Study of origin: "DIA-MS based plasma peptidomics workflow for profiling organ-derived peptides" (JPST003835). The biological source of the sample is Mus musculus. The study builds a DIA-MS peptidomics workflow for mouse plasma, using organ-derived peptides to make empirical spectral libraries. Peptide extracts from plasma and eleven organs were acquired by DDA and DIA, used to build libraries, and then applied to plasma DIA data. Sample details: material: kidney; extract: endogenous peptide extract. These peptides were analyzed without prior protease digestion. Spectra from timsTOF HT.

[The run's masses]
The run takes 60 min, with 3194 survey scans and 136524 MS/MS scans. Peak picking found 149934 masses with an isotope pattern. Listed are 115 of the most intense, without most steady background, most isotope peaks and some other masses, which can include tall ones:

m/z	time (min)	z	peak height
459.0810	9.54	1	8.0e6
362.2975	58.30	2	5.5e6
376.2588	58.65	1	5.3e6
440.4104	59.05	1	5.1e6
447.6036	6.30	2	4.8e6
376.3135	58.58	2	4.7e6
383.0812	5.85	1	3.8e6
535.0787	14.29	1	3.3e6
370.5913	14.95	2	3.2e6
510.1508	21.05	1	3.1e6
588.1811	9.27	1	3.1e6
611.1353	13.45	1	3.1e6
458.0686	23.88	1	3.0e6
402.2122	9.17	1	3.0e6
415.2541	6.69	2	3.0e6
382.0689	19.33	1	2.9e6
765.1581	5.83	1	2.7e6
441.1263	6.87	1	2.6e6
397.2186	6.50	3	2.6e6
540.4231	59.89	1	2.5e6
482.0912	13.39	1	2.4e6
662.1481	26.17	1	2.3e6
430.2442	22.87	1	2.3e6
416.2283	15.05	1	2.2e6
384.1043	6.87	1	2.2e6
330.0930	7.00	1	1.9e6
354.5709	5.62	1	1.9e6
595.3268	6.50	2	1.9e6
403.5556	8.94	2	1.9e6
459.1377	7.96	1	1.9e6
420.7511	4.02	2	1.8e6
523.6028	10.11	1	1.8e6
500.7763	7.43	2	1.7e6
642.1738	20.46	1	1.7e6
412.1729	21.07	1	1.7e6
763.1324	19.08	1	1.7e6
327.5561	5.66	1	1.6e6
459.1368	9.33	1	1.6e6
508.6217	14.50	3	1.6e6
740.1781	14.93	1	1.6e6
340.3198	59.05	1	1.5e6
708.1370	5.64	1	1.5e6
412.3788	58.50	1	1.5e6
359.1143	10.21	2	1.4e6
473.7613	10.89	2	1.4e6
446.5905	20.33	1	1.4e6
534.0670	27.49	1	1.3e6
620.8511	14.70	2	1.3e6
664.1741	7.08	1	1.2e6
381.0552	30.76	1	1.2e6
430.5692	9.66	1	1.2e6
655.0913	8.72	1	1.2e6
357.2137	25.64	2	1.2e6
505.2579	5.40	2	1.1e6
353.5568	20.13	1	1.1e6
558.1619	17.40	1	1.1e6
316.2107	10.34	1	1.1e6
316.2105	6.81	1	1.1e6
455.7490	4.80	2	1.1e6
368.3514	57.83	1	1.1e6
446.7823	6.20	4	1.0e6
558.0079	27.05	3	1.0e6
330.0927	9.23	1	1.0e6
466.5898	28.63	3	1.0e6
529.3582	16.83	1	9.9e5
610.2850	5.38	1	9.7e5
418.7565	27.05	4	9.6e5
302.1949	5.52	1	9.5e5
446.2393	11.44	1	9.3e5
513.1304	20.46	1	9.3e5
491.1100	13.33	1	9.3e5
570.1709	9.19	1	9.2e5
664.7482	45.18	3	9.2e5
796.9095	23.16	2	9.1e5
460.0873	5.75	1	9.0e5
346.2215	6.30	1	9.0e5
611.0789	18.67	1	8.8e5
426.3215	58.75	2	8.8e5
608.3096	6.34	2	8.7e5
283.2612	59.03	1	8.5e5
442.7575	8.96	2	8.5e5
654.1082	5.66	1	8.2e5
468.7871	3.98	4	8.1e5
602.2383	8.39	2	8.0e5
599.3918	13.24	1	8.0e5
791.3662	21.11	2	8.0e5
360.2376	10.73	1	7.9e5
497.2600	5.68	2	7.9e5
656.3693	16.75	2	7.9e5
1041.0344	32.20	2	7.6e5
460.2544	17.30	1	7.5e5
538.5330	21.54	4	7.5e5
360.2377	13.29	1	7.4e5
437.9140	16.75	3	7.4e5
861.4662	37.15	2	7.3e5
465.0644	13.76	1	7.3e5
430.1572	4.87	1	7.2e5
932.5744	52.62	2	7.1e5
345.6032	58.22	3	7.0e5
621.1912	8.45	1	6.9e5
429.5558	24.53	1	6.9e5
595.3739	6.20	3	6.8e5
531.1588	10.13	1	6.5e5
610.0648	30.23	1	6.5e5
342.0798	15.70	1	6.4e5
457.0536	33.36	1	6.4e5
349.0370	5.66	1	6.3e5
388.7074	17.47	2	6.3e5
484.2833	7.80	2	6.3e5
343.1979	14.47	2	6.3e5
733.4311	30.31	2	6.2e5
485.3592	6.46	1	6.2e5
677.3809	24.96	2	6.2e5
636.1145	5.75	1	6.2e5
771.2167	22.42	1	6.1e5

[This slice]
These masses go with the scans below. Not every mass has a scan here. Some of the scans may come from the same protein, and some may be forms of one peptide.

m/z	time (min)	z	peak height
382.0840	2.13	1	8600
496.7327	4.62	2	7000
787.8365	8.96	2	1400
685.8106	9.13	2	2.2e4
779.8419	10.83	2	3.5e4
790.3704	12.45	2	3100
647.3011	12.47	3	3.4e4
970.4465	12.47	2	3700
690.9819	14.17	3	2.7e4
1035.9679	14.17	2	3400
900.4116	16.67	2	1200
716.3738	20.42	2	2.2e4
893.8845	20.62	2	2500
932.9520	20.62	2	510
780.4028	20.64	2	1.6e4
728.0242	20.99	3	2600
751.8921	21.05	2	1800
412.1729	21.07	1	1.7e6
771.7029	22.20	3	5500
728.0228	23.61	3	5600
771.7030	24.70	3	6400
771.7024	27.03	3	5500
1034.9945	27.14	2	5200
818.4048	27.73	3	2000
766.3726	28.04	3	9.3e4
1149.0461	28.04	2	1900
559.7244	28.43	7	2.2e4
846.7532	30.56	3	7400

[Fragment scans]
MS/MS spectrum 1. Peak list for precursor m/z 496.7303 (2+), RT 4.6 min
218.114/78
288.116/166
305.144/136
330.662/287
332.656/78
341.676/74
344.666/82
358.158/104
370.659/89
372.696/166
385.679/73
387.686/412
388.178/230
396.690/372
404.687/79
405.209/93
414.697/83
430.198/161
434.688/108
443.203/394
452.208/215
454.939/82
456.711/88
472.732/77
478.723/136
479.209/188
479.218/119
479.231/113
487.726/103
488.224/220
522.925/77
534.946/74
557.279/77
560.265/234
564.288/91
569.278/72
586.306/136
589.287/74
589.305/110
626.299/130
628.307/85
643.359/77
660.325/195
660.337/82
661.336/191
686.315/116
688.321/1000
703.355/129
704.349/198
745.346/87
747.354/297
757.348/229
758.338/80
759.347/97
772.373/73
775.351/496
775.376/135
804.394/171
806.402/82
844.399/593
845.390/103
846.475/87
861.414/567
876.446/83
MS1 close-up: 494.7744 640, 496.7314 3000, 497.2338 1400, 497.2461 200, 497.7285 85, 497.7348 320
Putative peptide: MGTNRGASQA (99%)
Annotation: 218.114: y2; 288.116: y3-NH3; 305.144: y3; 344.666: b7++; 388.178: b8++; 443.203: b9-H2O++; 452.208: b9++; 487.726: precursor-H2O++; 488.224: precursor-NH3++; 560.265: b5; 589.305: y6; 660.325: a7; 686.315: y7-NH3; 688.321: b7; 703.355: y7; 747.354: a8; 757.348: b8-H2O; 775.351: b8; 804.394: y8; 844.399: y9-NH3; 861.414: y9

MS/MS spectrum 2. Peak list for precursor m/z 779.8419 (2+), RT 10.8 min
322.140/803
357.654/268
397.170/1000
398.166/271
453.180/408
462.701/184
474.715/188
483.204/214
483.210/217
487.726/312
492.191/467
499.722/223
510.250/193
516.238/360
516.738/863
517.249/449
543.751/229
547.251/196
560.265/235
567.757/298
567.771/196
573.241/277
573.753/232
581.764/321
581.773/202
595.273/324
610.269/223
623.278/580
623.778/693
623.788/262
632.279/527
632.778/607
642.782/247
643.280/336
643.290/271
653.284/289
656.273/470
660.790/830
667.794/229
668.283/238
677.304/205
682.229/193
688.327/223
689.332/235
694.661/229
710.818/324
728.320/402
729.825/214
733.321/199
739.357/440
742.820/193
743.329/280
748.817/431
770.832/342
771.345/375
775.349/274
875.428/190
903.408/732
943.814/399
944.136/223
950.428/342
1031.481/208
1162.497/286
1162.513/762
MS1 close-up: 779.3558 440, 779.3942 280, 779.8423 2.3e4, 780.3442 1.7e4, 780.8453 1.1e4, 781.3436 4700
Against scan 1, the neutral mass is about 566.22 Da heavier. Shared peaks include scan 1's b5, b7 and b8.
Putative peptide: MGTNRGASQAGMTGYG (99%)
Annotation: 322.140: internal TGY; 397.170: y4; 453.180: internal MTGY; 487.726: b10++; 516.238: b11++; 560.265: b5; 573.241: b12-NH3++; 581.764: b12++; 623.278: b13-H2O++; 623.778: b13-NH3++; 632.279: b13++; 632.778: b13++ isotope; 656.273: y7; 660.790: b14++; 677.304: y14-NH3++; 688.327: b7; 733.321: b15-H2O++; 770.832: precursor-H2O++; 775.349: b8; 903.408: b9; 1031.481: b11; 1162.513: b12

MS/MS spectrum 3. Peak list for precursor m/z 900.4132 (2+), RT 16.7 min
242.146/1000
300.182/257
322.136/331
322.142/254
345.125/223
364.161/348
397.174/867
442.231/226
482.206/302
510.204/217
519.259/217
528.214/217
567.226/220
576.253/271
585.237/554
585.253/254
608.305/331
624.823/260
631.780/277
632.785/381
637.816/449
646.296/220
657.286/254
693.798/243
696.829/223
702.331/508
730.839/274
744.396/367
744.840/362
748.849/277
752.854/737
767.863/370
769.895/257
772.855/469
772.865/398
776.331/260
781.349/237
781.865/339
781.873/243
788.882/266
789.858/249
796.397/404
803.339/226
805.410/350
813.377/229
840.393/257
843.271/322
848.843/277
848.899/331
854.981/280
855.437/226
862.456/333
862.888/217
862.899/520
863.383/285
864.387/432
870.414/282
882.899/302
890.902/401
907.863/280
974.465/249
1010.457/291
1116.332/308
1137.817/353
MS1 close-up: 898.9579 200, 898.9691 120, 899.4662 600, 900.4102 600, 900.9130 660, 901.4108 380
Against scan 2, the neutral mass is about 241.14 Da heavier. The peaks in common include that scan's y4. Shifted by that mass, divided by the ion's charge: that scan's b10++ to 608.305 (b12++ here), b12++ to 702.331 (b14++ here), b13++ to 752.854 (b15++ here).
Putative peptide: LQMGTNRGASQAGMTGYG (90%)
Annotation: 242.146: b2; 322.142: internal TGY; 397.174: y4; 510.204: y5-H2O; 528.214: y5; 567.226: y6-H2O; 585.237: y6; 608.305: b12++; 702.331: b14++; 752.854: b15++; 772.855: b16-NH3++; 862.899: b17++

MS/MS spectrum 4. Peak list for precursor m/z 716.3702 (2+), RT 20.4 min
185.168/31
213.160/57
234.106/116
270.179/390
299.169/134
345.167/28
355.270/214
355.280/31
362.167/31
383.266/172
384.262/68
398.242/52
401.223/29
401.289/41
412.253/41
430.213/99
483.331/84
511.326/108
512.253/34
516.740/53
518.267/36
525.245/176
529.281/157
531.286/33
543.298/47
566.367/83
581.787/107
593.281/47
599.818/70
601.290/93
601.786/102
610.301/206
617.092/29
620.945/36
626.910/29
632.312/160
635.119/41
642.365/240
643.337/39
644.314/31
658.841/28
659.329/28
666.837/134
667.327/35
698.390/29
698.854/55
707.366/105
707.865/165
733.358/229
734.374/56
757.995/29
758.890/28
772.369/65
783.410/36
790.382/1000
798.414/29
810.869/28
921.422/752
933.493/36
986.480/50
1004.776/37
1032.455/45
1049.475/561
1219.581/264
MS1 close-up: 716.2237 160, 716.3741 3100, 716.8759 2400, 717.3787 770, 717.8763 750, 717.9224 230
Putative peptide: VIGLQMGTNRGASQ (99%)
Annotation: 185.168: a2; 213.160: b2; 234.106: y2; 270.179: b3; 299.169: internal GLQ; 355.270: a4; 362.167: y4; 383.266: b4; 412.253: internal IGLQ; 430.213: internal GLQM; 483.331: a5; 511.326: b5; 518.267: y5; 525.245: y10++; 581.787: y11++; 599.818: b12++; 601.290: y12-H2O++; 601.786: y12-NH3++; 610.301: y12++; 632.312: y6; 642.365: b6; 643.337: b13++; 666.837: y13++; 707.366: precursor-H2O++; 707.865: precursor-NH3++; 733.358: y7; 772.369: y8-H2O; 783.410: b8-NH3; 790.382: y8; 921.422: y9; 1032.455: y10-NH3; 1049.475: y10; 1219.581: y12

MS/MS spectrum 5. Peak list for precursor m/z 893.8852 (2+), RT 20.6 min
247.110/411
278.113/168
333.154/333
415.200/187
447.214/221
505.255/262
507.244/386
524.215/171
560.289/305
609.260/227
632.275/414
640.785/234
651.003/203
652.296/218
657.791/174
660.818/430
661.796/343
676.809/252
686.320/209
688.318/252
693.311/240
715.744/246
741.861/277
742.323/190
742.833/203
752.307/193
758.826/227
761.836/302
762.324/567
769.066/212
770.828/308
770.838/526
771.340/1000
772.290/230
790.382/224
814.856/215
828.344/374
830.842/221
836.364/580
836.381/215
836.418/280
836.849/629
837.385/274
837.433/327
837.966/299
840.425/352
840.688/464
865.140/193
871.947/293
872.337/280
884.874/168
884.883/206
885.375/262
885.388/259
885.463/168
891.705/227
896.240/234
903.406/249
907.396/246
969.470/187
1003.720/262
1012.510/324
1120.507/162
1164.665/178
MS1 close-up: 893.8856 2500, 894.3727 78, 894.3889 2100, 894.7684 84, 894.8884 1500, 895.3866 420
Relative to scan 2, the neutral mass is about 228.09 Da heavier. The peaks in common include scan 2's b7, b9 and b13++.
Putative peptide: MGTNRGASQAGMTGYGMP (90%)
Annotation: 247.110: y2; 278.113: internal GYG; 524.215: y5; 632.275: b13++; 688.318: b7; 742.323: b15++; 761.836: b16-H2O++; 762.324: b16-NH3++; 770.838: b16++; 884.883: precursor-H2O++; 885.375: precursor-NH3++; 885.388: b9-H2O; 903.406: b9

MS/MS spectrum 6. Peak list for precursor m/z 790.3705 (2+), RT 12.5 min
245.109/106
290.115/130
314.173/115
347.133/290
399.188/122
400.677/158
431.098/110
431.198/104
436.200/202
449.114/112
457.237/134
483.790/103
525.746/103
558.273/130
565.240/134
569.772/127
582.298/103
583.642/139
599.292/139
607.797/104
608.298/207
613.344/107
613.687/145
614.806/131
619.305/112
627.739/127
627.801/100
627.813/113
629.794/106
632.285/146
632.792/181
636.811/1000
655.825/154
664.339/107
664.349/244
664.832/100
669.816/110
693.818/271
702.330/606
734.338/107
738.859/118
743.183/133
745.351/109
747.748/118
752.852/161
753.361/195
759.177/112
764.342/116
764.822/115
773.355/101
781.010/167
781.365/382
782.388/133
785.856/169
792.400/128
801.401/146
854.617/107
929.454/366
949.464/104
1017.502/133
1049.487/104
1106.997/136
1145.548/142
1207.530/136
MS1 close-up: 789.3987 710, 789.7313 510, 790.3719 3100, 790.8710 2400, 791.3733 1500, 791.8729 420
Against scan 3, this peptide measures about 220.09 Da lighter. The peaks in common include that scan's b12++, b14++ and b15++.
Putative peptide: LQMGTNRGASQAGMTG (99%)
Annotation: 290.115: y3-H2O; 347.133: y4-H2O; 599.292: b12-H2O++; 608.298: b12++; 627.801: b13-H2O++; 636.811: b13++; 693.818: b14-NH3++; 702.330: b14++; 752.852: b15++; 781.365: precursor-H2O++; 801.401: b7; 929.454: b9; 1049.487: y11; 1207.530: y13

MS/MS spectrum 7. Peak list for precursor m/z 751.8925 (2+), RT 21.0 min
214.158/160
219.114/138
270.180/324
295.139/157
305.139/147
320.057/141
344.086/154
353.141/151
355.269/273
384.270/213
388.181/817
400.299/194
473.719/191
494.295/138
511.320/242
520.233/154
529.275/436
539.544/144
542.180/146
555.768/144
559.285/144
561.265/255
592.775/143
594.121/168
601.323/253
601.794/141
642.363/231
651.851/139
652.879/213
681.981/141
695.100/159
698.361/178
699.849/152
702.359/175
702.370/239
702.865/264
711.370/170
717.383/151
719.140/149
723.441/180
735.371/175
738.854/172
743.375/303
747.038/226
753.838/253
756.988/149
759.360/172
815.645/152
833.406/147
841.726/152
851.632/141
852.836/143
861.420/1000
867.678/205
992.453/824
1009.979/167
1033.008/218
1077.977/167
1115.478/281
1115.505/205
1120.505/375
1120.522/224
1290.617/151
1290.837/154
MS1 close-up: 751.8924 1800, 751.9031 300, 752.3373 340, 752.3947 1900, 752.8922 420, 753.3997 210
Against scan 4, the neutral mass is about 71.04 Da heavier. Shared peaks include scan 4's b3, b5 and b6. Moved by the same mass, divided by the ion's charge: that scan's y8 to 861.420 (y9 here), y9 to 992.453 (y10 here), y10 to 1120.522 (y11 here), y12 to 1290.617 (y13 here), y13++ to 702.359 (y14++ here).
Putative peptide: VIGLQMGTNRGASQA (90%)
Annotation: 270.180: b3; 494.295: b5-NH3; 511.320: b5; 642.363: b6; 698.361: b14-H2O++; 702.359: y14++; 702.865: y14++ isotope; 743.375: precursor-NH3++; 861.420: y9; 992.453: y10; 1120.522: y11; 1290.617: y13

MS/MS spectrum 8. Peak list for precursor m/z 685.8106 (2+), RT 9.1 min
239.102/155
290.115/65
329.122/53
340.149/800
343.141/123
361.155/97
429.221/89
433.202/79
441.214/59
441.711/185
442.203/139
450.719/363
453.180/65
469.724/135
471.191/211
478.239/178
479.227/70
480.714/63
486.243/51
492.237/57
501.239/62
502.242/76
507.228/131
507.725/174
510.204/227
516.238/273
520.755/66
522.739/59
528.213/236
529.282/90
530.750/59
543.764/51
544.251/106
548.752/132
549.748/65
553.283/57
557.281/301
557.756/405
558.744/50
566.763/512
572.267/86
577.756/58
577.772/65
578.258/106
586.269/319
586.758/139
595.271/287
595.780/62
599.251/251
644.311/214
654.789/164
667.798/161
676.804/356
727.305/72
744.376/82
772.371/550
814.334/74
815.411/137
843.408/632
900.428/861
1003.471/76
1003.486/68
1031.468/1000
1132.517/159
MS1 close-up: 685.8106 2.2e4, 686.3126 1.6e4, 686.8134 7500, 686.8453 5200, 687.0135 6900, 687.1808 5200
Putative peptide: GTNRGASQAGMTGY (99%)
Annotation: 239.102: y2; 290.115: internal GMT; 340.149: y3; 361.155: internal AGMT; 429.221: b4; 441.711: b10-H2O++; 442.203: b10-NH3++; 450.719: b10++; 453.180: y4-H2O; 471.191: y4; 486.243: b5; 507.228: b11-H2O++; 507.725: b11-NH3++; 510.204: y5-H2O; 516.238: b11++; 528.213: y5; 529.282: a6; 549.748: y11++; 557.281: b6; 557.756: b12-H2O++; 566.763: b12++; 586.269: b13-H2O++; 586.758: b13-NH3++; 595.271: b13++; 599.251: y6; 644.311: b7; 676.804: precursor-H2O++; 727.305: y7; 744.376: a8; 772.371: b8; 814.334: y8; 815.411: a9; 843.408: b9; 900.428: b10; 1003.471: a11; 1031.468: b11; 1132.517: b12

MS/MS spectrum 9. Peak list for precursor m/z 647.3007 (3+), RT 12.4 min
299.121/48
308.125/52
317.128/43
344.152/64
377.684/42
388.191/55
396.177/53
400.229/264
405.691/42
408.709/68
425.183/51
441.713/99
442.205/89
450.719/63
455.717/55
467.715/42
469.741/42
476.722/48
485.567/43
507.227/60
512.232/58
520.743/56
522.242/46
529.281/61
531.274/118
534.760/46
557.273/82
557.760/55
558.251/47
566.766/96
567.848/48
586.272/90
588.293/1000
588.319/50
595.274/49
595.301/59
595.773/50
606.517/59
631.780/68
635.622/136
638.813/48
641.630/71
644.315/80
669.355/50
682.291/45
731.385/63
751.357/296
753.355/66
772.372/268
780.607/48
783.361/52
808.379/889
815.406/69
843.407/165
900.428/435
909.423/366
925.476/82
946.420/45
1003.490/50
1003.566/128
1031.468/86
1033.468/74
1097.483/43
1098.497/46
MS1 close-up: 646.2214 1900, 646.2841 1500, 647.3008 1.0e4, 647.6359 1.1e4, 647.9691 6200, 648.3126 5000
Relative to scan 8, this peptide measures about 569.27 Da heavier. Shared peaks include scan 8's b7, b8, b9, b10, b10++, b11, b12++ and b13++. Shifted by that mass: scan 8's y2 to 808.379 (y7 here), y3 to 909.423 (y8 here), y5 to 1097.483 (y10 here).
Putative peptide: GTNRGASQAGMTGYGMPRQ (99%)
Annotation: 377.684: b8-H2O++; 396.177: y7-NH3++; 400.229: y3; 441.713: b10-H2O++; 442.205: b10-NH3++; 450.719: b10++; 507.227: b11-H2O++; 512.232: y9-NH3++; 520.743: y9++; 529.281: a6; 531.274: y4; 557.273: b6; 557.760: b12-H2O++; 558.251: b12-NH3++; 566.766: b12++; 586.272: b13-H2O++; 588.293: y5; 595.274: b13++; 595.773: b13++ isotope; 641.630: precursor-NH3+++; 644.315: b7; 751.357: y6; 772.372: b8; 808.379: y7; 843.407: b9; 900.428: b10; 909.423: y8; 1031.468: b11; 1097.483: y10

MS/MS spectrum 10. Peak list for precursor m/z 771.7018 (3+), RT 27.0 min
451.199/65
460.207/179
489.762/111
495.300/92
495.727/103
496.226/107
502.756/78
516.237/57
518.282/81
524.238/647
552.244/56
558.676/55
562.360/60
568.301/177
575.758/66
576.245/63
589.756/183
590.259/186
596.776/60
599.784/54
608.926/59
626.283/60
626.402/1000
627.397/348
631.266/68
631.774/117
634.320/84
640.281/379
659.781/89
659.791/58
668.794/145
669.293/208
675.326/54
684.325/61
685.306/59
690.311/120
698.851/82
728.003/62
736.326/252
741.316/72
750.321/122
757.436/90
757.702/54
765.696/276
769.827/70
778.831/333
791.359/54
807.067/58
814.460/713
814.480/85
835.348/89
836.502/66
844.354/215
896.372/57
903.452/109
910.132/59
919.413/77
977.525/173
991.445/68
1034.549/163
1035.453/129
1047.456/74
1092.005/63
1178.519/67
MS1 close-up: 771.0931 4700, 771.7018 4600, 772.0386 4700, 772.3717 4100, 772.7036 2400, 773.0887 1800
Putative peptide: M[Oxidation]GTNRGASQAGMTGYGMPRQIL (99%)
Annotation: 451.199: b9-H2O++; 460.207: b9++; 495.727: b10++; 496.226: b10++ isotope; 524.238: b11++; 568.301: y10++; 589.756: b12++; 590.259: b12++ isotope; 626.402: y5; 631.266: b13-H2O++; 631.774: b13-NH3++; 640.281: b13++; 659.781: b14-H2O++; 668.794: b14++; 669.293: b14++ isotope; 741.316: b15-H2O++; 750.321: b15++; 757.436: y6; 765.696: precursor-H2O+++; 769.827: b16-H2O++; 778.831: b16++; 791.359: b8; 814.460: y7; 835.348: b17-H2O++; 844.354: b17++; 919.413: b9; 977.525: y8; 1034.549: y9; 1047.456: b11; 1178.519: b12

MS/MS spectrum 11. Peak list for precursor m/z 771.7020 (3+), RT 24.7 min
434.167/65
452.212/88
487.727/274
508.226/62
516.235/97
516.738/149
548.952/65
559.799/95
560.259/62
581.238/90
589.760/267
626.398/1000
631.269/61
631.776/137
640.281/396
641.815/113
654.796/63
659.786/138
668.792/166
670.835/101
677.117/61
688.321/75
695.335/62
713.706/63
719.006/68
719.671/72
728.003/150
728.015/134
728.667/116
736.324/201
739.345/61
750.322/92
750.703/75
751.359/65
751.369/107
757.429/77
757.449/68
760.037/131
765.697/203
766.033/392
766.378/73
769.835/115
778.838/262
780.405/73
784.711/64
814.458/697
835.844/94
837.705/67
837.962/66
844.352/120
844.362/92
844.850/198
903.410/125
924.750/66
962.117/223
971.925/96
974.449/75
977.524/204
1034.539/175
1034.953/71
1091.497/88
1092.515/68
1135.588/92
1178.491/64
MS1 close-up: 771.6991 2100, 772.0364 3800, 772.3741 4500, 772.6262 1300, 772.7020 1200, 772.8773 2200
Same precursor as scan 10, but 2 min earlier. A modification may sit on another residue here, which would move the fragments between the two sites. Shared peaks include that scan's b15++, b16++, b17++, y5, y6, y7, y8 and y9.
Putative peptide: MGTNRGASQAGM[Oxidation]TGYGMPRQIL (99%)
Annotation: 452.212: b9++; 487.727: b10++; 516.235: b11++; 560.259: b5; 581.238: b12-NH3++; 589.760: b12++; 626.398: y5; 631.269: b13-H2O++; 631.776: b13-NH3++; 640.281: b13++; 641.815: y11++; 659.786: b14-H2O++; 668.792: b14++; 688.321: b7; 750.322: b15++; 757.449: y6; 765.697: precursor-H2O+++; 766.033: precursor-NH3+++; 769.835: b16-H2O++; 778.838: b16++; 814.458: y7; 835.844: b17-NH3++; 844.352: b17++; 844.850: b17++ isotope; 903.410: b9; 974.449: b10; 977.524: y8; 1034.539: y9; 1034.953: b20++; 1091.497: b21++; 1135.588: y10; 1178.491: b12

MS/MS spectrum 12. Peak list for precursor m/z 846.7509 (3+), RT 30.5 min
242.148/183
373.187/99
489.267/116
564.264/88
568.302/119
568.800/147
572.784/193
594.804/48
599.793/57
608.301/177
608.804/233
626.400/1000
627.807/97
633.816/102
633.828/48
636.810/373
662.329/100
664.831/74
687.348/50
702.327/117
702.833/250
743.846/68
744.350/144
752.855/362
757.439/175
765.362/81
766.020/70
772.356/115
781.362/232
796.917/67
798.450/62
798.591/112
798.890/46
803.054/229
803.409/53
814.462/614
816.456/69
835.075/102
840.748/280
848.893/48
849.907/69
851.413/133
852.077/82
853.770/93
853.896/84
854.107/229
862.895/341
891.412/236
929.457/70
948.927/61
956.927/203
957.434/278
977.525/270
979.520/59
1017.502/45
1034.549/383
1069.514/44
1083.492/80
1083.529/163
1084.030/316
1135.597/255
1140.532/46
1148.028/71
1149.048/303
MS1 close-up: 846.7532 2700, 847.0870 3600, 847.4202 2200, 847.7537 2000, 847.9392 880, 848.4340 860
Relative to scan 3, the neutral mass is about 738.42 Da heavier. Shared peaks include that scan's b2, b12++, b14++, b15++ and b17++. Moved by the same mass: that scan's y4 to 1135.597 (y10 here).
Putative peptide: LQMGTNRGASQAGMTGYGMPRQIL (99%)
Annotation: 242.148: b2; 373.187: b3; 489.267: y8++; 564.264: b11-NH3++; 568.302: y10++; 568.800: y10++ isotope; 572.784: b11++; 599.793: b12-NH3++; 608.301: b12++; 608.804: b12++ isotope; 626.400: y5; 627.807: b13-H2O++; 633.816: y11++; 636.810: b13++; 662.329: y12++; 702.327: b14++; 743.846: b15-H2O++; 744.350: b15-NH3++; 752.855: b15++; 757.439: y6; 772.356: b16-H2O++; 781.362: b16++; 814.462: y7; 840.748: precursor-H2O+++; 853.896: b17-H2O++; 862.895: b17++; 891.412: b18++; 929.457: b9; 956.927: b19++; 957.434: b19++ isotope; 977.525: y8; 1017.502: y9-NH3; 1034.549: y9; 1083.492: b21++; 1083.529: y21++; 1084.030: y21++ isotope; 1135.597: y10; 1140.532: y22-NH3++; 1149.048: y22++

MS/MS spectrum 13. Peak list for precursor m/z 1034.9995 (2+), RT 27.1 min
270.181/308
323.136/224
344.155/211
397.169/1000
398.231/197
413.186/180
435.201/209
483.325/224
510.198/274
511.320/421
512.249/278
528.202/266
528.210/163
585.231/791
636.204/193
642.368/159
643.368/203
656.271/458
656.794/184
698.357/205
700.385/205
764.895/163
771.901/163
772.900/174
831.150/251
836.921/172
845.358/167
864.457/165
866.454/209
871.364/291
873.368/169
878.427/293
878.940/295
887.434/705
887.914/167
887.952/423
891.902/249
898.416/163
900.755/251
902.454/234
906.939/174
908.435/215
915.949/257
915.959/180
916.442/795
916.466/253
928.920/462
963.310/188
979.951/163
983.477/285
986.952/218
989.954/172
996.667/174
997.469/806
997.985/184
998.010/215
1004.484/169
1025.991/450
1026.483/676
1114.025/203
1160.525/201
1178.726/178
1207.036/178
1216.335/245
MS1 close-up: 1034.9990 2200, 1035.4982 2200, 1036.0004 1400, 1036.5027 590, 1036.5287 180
Compared with scan 3, this peptide measures about 269.17 Da heavier. The peaks in common include scan 3's y4, y5 and y6. Shifted by that mass, divided by the ion's charge: scan 3's b2 to 511.320 (b5 here), b14++ to 836.921 (b17++ here), b15++ to 887.434 (b18++ here), b17++ to 997.469 (b20++ here).
Putative peptide: VIGLQMGTNRGASQAGMTGYG (99%)
Annotation: 270.181: b3; 344.155: internal GASQ; 397.169: y4; 483.325: a5; 510.198: y5-H2O; 511.320: b5; 528.210: y5; 585.231: y6; 642.368: b6; 656.271: y7; 698.357: b14-H2O++; 836.921: b17++; 871.364: y9; 878.427: b18-H2O++; 878.940: b18-NH3++; 887.434: b18++; 891.902: y18-NH3++; 906.939: b19-H2O++; 915.949: b19++; 928.920: y19++; 997.469: b20++; 1025.991: precursor-H2O++; 1026.483: precursor-NH3++

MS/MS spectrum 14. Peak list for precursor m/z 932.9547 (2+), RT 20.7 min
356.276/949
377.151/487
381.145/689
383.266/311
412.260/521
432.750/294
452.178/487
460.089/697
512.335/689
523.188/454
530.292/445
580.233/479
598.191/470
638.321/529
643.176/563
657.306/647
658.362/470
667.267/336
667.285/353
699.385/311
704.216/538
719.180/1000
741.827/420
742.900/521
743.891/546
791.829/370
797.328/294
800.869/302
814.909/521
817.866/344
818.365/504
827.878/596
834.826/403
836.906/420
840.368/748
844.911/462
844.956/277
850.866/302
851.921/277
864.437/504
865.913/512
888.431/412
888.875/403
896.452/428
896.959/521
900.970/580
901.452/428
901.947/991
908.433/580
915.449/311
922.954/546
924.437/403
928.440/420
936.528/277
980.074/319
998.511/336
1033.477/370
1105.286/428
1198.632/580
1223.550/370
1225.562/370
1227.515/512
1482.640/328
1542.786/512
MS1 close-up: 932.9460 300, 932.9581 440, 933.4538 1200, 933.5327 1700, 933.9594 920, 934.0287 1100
Relative to scan 13, the neutral mass is about 204.09 Da lighter. Moved by the same mass: that scan's y6 to 381.145 (y4 here), y7 to 452.178 (y5 here), y9 to 667.267 (y7 here).
Putative peptide: VIGLQMGTNRGASQAGM[Oxidation]TG (90%)
Annotation: 377.151: internal AGM[Oxidation]T; 381.145: y4; 383.266: b4; 452.178: y5; 580.233: y6; 667.267: y7; 699.385: b7; 741.827: y15++; 742.900: b15++; 817.866: y17-H2O++; 818.365: y17-NH3++; 844.911: b17++; 896.452: b9-H2O; 924.437: precursor-NH3++; 1198.632: b12; 1223.550: y13; 1482.640: y15

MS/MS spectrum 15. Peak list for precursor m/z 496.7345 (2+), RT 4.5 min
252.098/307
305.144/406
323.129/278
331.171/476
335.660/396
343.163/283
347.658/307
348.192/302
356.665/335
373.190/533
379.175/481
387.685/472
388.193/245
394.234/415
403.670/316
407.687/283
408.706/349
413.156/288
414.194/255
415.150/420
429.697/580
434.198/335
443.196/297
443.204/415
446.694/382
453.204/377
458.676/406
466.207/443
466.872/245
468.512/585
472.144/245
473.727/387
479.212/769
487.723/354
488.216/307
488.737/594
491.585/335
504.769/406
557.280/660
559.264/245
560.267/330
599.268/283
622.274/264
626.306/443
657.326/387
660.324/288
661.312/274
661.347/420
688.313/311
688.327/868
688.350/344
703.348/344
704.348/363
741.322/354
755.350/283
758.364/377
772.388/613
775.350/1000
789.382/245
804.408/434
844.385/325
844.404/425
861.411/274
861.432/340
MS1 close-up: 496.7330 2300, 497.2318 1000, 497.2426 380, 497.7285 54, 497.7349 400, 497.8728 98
The same precursor as scan 1 and at about the same time. The peaks in common include that scan's b5, b7, b8, y3, y7, y8 and y9.
Putative peptide: MGTNRGASQA (99%)
Annotation: 305.144: y3; 335.660: b7-H2O++; 379.175: b8-H2O++; 443.204: b9-H2O++; 487.723: precursor-H2O++; 488.216: precursor-NH3++; 560.267: b5; 599.268: b6-H2O; 660.324: a7; 688.313: b7; 703.348: y7; 775.350: b8; 804.408: y8; 844.385: y9-NH3; 861.411: y9

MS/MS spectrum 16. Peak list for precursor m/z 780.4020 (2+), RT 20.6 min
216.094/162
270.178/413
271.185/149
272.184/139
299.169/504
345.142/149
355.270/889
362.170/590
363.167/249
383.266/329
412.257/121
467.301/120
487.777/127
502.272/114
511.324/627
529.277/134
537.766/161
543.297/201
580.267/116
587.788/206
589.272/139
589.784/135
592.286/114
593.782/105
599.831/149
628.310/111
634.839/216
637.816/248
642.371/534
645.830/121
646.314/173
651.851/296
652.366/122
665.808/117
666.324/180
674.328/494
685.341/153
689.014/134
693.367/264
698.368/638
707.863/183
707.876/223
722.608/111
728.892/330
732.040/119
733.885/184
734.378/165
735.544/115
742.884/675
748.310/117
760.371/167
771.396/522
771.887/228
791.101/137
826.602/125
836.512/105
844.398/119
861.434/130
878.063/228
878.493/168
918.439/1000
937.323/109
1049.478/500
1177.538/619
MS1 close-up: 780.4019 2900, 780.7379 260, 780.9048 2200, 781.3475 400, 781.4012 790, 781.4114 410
Against scan 7, the neutral mass is about 57.02 Da heavier. Shared peaks include that scan's b3, b5 and b6. Shifted by that mass: scan 7's y9 to 918.439 (y10 here), y10 to 1049.478 (y11 here), y11 to 1177.538 (y12 here).
Putative peptide: VIGLQMGTNRGASQAG (99%)
Annotation: 270.178: b3; 299.169: internal GLQ; 345.142: y4-NH3; 355.270: a4; 362.170: y4; 383.266: b4; 412.257: internal IGLQ; 511.324: b5; 580.267: y12-H2O++; 589.272: y12++; 599.831: b12++; 628.310: y7-H2O; 642.371: b6; 665.808: y14-NH3++; 674.328: y14++; 698.368: b14-H2O++; 733.885: b15-H2O++; 734.378: b15-NH3++; 742.884: b15++; 760.371: y8; 771.396: precursor-H2O++; 771.887: precursor-NH3++; 844.398: y9-NH3; 918.439: y10; 1049.478: y11; 1177.538: y12

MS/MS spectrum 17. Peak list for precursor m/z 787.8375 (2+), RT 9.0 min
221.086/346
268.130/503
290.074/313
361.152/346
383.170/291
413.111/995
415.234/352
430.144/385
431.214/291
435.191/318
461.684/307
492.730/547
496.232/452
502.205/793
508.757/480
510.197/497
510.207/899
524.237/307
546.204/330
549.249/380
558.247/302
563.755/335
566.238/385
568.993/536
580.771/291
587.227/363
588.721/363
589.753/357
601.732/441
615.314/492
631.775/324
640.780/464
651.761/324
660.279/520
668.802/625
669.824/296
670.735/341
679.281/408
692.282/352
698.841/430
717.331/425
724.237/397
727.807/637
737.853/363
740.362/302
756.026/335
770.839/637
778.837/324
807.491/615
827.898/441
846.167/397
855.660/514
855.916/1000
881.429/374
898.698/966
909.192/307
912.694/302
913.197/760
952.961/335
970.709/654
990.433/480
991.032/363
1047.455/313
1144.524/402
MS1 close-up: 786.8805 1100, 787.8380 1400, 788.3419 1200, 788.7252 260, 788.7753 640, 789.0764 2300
Against scan 2, this peptide measures about 15.99 Da heavier. Shifted by that mass, divided by the ion's charge: that scan's b11 to 1047.455, b11++ to 524.237, b12++ to 589.753, b14++ to 668.802.
Putative peptide: M[Oxidation]GTNRGASQAGMTGYG (90%)
Annotation: 510.197: y5-H2O; 524.237: b11++; 558.247: b5-H2O; 589.753: b12++; 631.775: b13-NH3++; 660.279: b14-NH3++; 668.802: b14++; 778.837: precursor-H2O++; 990.433: b10; 1047.455: b11

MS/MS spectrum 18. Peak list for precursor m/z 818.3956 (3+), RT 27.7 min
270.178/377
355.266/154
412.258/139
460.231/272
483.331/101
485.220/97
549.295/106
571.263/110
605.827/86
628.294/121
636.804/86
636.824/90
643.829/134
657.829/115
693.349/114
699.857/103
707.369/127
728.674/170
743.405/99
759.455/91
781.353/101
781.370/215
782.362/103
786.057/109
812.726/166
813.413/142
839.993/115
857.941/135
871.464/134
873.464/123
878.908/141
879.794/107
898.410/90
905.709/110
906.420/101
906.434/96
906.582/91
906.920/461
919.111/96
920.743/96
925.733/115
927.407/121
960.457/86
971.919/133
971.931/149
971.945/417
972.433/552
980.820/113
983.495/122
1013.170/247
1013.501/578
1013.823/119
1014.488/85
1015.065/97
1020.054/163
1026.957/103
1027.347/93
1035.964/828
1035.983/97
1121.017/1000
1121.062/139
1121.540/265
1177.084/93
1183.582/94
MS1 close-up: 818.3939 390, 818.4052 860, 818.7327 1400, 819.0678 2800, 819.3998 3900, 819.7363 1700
Relative to scan 16, the neutral mass is about 893.38 Da heavier. Recurring here: scan 16's b3. Moved by the same mass, divided by the ion's charge: that scan's y12++ to 1035.964 (y20++ here), y14++ to 1121.017 (y22++ here).
Putative peptide: VIGLQMGTNRGASQAGMTGYGMPR (90%)
Annotation: 270.178: b3; 460.231: y4; 485.220: y9++; 707.369: b14++; 728.674: y21+++; 781.370: y7; 812.726: precursor-NH3+++; 906.420: y18++; 971.931: y19++; 1026.957: y20-H2O++; 1035.964: y20++; 1121.017: y22++

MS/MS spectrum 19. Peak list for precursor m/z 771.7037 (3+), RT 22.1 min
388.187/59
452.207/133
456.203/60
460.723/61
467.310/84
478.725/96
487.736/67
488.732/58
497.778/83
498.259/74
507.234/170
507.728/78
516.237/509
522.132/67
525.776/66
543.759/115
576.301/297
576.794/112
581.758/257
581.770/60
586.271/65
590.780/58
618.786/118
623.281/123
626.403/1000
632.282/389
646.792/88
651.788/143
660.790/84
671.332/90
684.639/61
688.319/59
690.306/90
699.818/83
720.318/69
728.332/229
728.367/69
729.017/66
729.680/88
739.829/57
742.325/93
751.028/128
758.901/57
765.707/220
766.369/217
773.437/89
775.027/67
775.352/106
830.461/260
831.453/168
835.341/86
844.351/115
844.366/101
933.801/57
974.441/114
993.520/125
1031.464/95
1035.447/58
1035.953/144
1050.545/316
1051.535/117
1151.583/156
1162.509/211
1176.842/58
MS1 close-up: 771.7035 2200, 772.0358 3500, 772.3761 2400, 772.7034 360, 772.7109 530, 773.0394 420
Same precursor as scan 11, but 3 min earlier. A modification may sit on another residue here, which would move the fragments between the two sites. Recurring here: that scan's b7, b9++, b10, b10++, b11++, b17++ and y5.
Putative peptide: MGTNRGASQAGMTGYGM[Oxidation]PRQIL (99%)
Annotation: 388.187: b8++; 452.207: b9++; 478.725: b10-H2O++; 487.736: b10++; 507.234: b11-H2O++; 507.728: b11-NH3++; 516.237: b11++; 525.776: y9++; 576.301: y10++; 581.758: b12++; 623.281: b13-H2O++; 626.403: y5; 632.282: b13++; 651.788: b14-H2O++; 660.790: b14++; 688.319: b7; 742.325: b15++; 765.707: precursor-H2O+++; 773.437: y6; 775.352: b8; 830.461: y7; 835.341: b17-H2O++; 844.351: b17++; 974.441: b10; 993.520: y8; 1031.464: b11; 1050.545: y9; 1151.583: y10; 1162.509: b12

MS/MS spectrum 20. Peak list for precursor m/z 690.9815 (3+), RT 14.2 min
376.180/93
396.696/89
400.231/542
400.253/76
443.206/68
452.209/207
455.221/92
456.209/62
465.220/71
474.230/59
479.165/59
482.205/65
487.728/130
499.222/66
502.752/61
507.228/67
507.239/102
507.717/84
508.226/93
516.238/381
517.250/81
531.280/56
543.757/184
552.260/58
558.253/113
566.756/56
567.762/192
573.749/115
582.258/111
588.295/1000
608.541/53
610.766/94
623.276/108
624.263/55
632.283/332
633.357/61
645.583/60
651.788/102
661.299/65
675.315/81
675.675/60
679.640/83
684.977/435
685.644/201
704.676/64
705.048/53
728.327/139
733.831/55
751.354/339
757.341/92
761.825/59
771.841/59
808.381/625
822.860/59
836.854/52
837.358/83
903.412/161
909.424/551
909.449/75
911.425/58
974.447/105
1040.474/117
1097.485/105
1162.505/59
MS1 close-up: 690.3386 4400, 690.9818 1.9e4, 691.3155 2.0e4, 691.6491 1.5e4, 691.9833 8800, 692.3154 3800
Relative to scan 9, this peptide measures about 131.04 Da heavier. Recurring here: that scan's y3, y4, y5, y6, y7, y8 and y10. Shifted by that mass, divided by the ion's charge: scan 9's b8 to 903.412 (b9 here), b9 to 974.447 (b10 here), b10++ to 516.238 (b11++ here), b11 to 1162.505 (b12 here), b12++ to 632.283 (b13++ here).
Putative peptide: MGTNRGASQAGMTGYGMPRQ (90%)
Annotation: 376.180: y6++; 400.231: y3; 443.206: b9-H2O++; 452.209: b9++; 455.221: y8++; 487.728: b10++; 507.228: b11-H2O++; 507.717: b11-NH3++; 516.238: b11++; 531.280: y4; 588.295: y5; 623.276: b13-H2O++; 632.283: b13++; 651.788: b14-H2O++; 684.977: precursor-H2O+++; 751.354: y6; 757.341: b8-H2O; 761.825: b16-H2O++; 808.381: y7; 903.412: b9; 909.424: y8; 974.447: b10; 1040.474: y9; 1097.485: y10; 1162.505: b12

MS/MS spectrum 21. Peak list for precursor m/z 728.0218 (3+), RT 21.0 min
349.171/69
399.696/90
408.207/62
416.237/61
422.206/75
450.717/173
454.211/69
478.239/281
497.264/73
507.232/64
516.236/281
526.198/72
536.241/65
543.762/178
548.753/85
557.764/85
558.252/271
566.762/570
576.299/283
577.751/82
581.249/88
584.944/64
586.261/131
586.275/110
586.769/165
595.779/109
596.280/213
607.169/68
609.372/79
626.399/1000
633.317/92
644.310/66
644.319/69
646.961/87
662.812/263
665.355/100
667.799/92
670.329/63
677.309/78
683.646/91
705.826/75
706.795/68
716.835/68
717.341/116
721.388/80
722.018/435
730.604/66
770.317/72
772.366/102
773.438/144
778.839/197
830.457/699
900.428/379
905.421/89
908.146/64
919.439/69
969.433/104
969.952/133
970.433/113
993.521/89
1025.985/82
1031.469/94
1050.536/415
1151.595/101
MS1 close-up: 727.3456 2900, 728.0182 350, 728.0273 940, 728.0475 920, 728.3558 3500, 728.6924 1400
Compared with scan 11, this peptide measures about 131.04 Da lighter. The peaks in common include that scan's y5. Moved by the same mass, divided by the ion's charge: scan 11's b9 to 772.366 (b8 here), b10++ to 422.206 (b9++ here), b11++ to 450.717 (b10++ here), b17++ to 778.839 (b16++ here), b20++ to 969.433 (b19++ here).
Putative peptide: GTNRGASQAGMTGYGM[Oxidation]PRQIL (99%)
Annotation: 422.206: b9++; 450.717: b10++; 497.264: y8++; 507.232: b11-H2O++; 516.236: b11++; 557.764: b12-H2O++; 558.252: b12-NH3++; 566.762: b12++; 576.299: y10++; 586.261: b13-H2O++; 609.372: y5-NH3; 626.399: y5; 644.310: b7; 667.799: b14-H2O++; 670.329: y12++; 722.018: precursor-H2O+++; 770.317: b16-NH3++; 772.366: b8; 773.438: y6; 778.839: b16++; 830.457: y7; 900.428: b10; 905.421: b18++; 969.433: b19++; 993.521: y8; 1025.985: b20++; 1031.469: b11; 1050.536: y9; 1151.595: y10

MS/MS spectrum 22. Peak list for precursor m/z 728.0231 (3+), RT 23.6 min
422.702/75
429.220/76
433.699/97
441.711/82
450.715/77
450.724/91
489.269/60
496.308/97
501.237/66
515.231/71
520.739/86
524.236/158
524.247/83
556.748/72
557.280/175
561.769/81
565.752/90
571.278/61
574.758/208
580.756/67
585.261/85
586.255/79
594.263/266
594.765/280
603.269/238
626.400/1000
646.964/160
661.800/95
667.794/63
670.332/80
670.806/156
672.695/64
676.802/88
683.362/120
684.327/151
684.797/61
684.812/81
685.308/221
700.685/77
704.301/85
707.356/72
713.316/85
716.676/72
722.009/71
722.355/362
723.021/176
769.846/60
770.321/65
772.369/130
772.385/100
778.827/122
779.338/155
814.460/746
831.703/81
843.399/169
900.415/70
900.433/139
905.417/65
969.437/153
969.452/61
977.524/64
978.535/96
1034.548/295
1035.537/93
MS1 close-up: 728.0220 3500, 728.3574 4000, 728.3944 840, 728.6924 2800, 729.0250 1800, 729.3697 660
The same precursor as scan 21, but 3 min later. A modification may sit on another residue here, which would move the fragments between the two sites. Shared peaks include scan 21's b8, b10, b10++, b16++, b18++, b19++, y5 and y12++.
Putative peptide: GTNRGASQAGM[Oxidation]TGYGMPRQIL (99%)
Annotation: 429.220: b4; 441.711: b10-H2O++; 450.715: b10++; 489.269: y8++; 515.231: b11-H2O++; 524.236: b11++; 557.280: b6; 565.752: b12-H2O++; 574.758: b12++; 594.263: b13-H2O++; 594.765: b13-NH3++; 603.269: b13++; 626.400: y5; 670.332: y12++; 684.797: b14++; 704.301: b15-H2O++; 713.316: b15++; 722.009: precursor-H2O+++; 722.355: precursor-NH3+++; 770.321: b16-NH3++; 772.369: b8; 778.827: b16++; 814.460: y7; 843.399: b9; 900.433: b10; 905.417: b18++; 969.437: b19++; 977.524: y8; 1034.548: y9

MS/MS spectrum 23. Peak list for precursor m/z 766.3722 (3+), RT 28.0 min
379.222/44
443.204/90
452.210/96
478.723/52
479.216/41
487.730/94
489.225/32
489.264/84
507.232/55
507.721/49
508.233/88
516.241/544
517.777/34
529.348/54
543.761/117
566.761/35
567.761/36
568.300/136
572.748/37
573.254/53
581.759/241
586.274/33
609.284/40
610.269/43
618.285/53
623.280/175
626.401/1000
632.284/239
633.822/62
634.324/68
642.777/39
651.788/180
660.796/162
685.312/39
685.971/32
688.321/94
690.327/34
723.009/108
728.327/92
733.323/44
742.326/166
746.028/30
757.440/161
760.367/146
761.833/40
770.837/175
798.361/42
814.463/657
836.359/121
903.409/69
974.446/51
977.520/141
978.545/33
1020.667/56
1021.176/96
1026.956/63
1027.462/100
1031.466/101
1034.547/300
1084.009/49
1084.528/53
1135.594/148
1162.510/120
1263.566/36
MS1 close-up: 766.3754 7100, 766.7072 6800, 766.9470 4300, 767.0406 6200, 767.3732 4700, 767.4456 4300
Compared with scan 10, this peptide measures about 15.99 Da lighter. Recurring here: that scan's y5, y6, y7, y8, y9 and y10++. Shifted by that mass, divided by the ion's charge: that scan's b9 to 903.409, b9++ to 452.210, b10++ to 487.730, b11 to 1031.466, b11++ to 516.241.
Putative peptide: MGTNRGASQAGMTGYGMPRQIL (99%)
Annotation: 379.222: y6++; 443.204: b9-H2O++; 452.210: b9++; 478.723: b10-H2O++; 479.216: b10-NH3++; 487.730: b10++; 489.264: y8++; 507.232: b11-H2O++; 507.721: b11-NH3++; 516.241: b11++; 517.777: y9++; 529.348: y4; 568.300: y10++; 572.748: b12-H2O++; 581.759: b12++; 623.280: b13-H2O++; 626.401: y5; 632.284: b13++; 633.822: y11++; 634.324: y11++ isotope; 651.788: b14-H2O++; 660.796: b14++; 688.321: b7; 733.323: b15-H2O++; 742.326: b15++; 757.440: y6; 760.367: precursor-H2O+++; 761.833: b16-H2O++; 770.837: b16++; 814.463: y7; 836.359: b17++; 903.409: b9; 974.446: b10; 977.520: y8; 1026.956: b20++; 1027.462: b20++ isotope; 1031.466: b11; 1034.547: y9; 1135.594: y10; 1162.510: b12; 1263.566: b13

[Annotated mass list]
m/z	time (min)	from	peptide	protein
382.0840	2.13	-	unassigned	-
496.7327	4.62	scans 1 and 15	MGTNRGASQA	Tagln2
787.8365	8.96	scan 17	M[Oxidation]GTNRGASQAGMTGYG	Tagln2
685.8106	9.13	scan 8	GTNRGASQAGMTGY	Tagln2
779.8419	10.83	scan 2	MGTNRGASQAGMTGYG	Tagln2
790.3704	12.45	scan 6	LQMGTNRGASQAGMTG	Tagln2
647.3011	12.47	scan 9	GTNRGASQAGMTGYGMPRQ	Tagln2
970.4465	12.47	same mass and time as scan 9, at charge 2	GTNRGASQAGMTGYGMPRQ	Tagln2
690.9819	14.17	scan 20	MGTNRGASQAGMTGYGMPRQ	Tagln2
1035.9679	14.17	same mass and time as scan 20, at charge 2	MGTNRGASQAGMTGYGMPRQ	Tagln2
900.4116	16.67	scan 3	LQMGTNRGASQAGMTGYG	Tagln2
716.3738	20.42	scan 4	VIGLQMGTNRGASQ	Tagln2
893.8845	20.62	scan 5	MGTNRGASQAGMTGYGMP	Tagln2
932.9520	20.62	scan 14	VIGLQMGTNRGASQAGM[Oxidation]TG	Tagln2
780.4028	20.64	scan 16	VIGLQMGTNRGASQAG	Tagln2
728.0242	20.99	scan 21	GTNRGASQAGMTGYGM[Oxidation]PRQIL	Tagln2
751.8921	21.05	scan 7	VIGLQMGTNRGASQA	Tagln2
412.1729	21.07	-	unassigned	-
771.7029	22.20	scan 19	MGTNRGASQAGMTGYGM[Oxidation]PRQIL	Tagln2
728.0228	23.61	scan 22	GTNRGASQAGM[Oxidation]TGYGMPRQIL	Tagln2
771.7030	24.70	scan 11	MGTNRGASQAGM[Oxidation]TGYGMPRQIL	Tagln2
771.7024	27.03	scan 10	M[Oxidation]GTNRGASQAGMTGYGMPRQIL	Tagln2
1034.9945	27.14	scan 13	VIGLQMGTNRGASQAGMTGYG	Tagln2
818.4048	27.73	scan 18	VIGLQMGTNRGASQAGMTGYGMPR	Tagln2
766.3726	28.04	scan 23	MGTNRGASQAGMTGYGMPRQIL	Tagln2
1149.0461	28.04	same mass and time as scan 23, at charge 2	MGTNRGASQAGMTGYGMPRQIL	Tagln2
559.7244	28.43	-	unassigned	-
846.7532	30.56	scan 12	LQMGTNRGASQAGMTGYGMPRQIL	Tagln2

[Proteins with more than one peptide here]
- Scans 1, 2, 3, 4, 5, 6, 7, 8, 9, 10, 11, 12, 13, 14, 15, 16, 17, 18, 19, 20, 21, 22 and 23: 17 peptides of Transgelin-2 (Tagln2, Q9WVA4). These scans cover residues 173-199 of its 199 residues.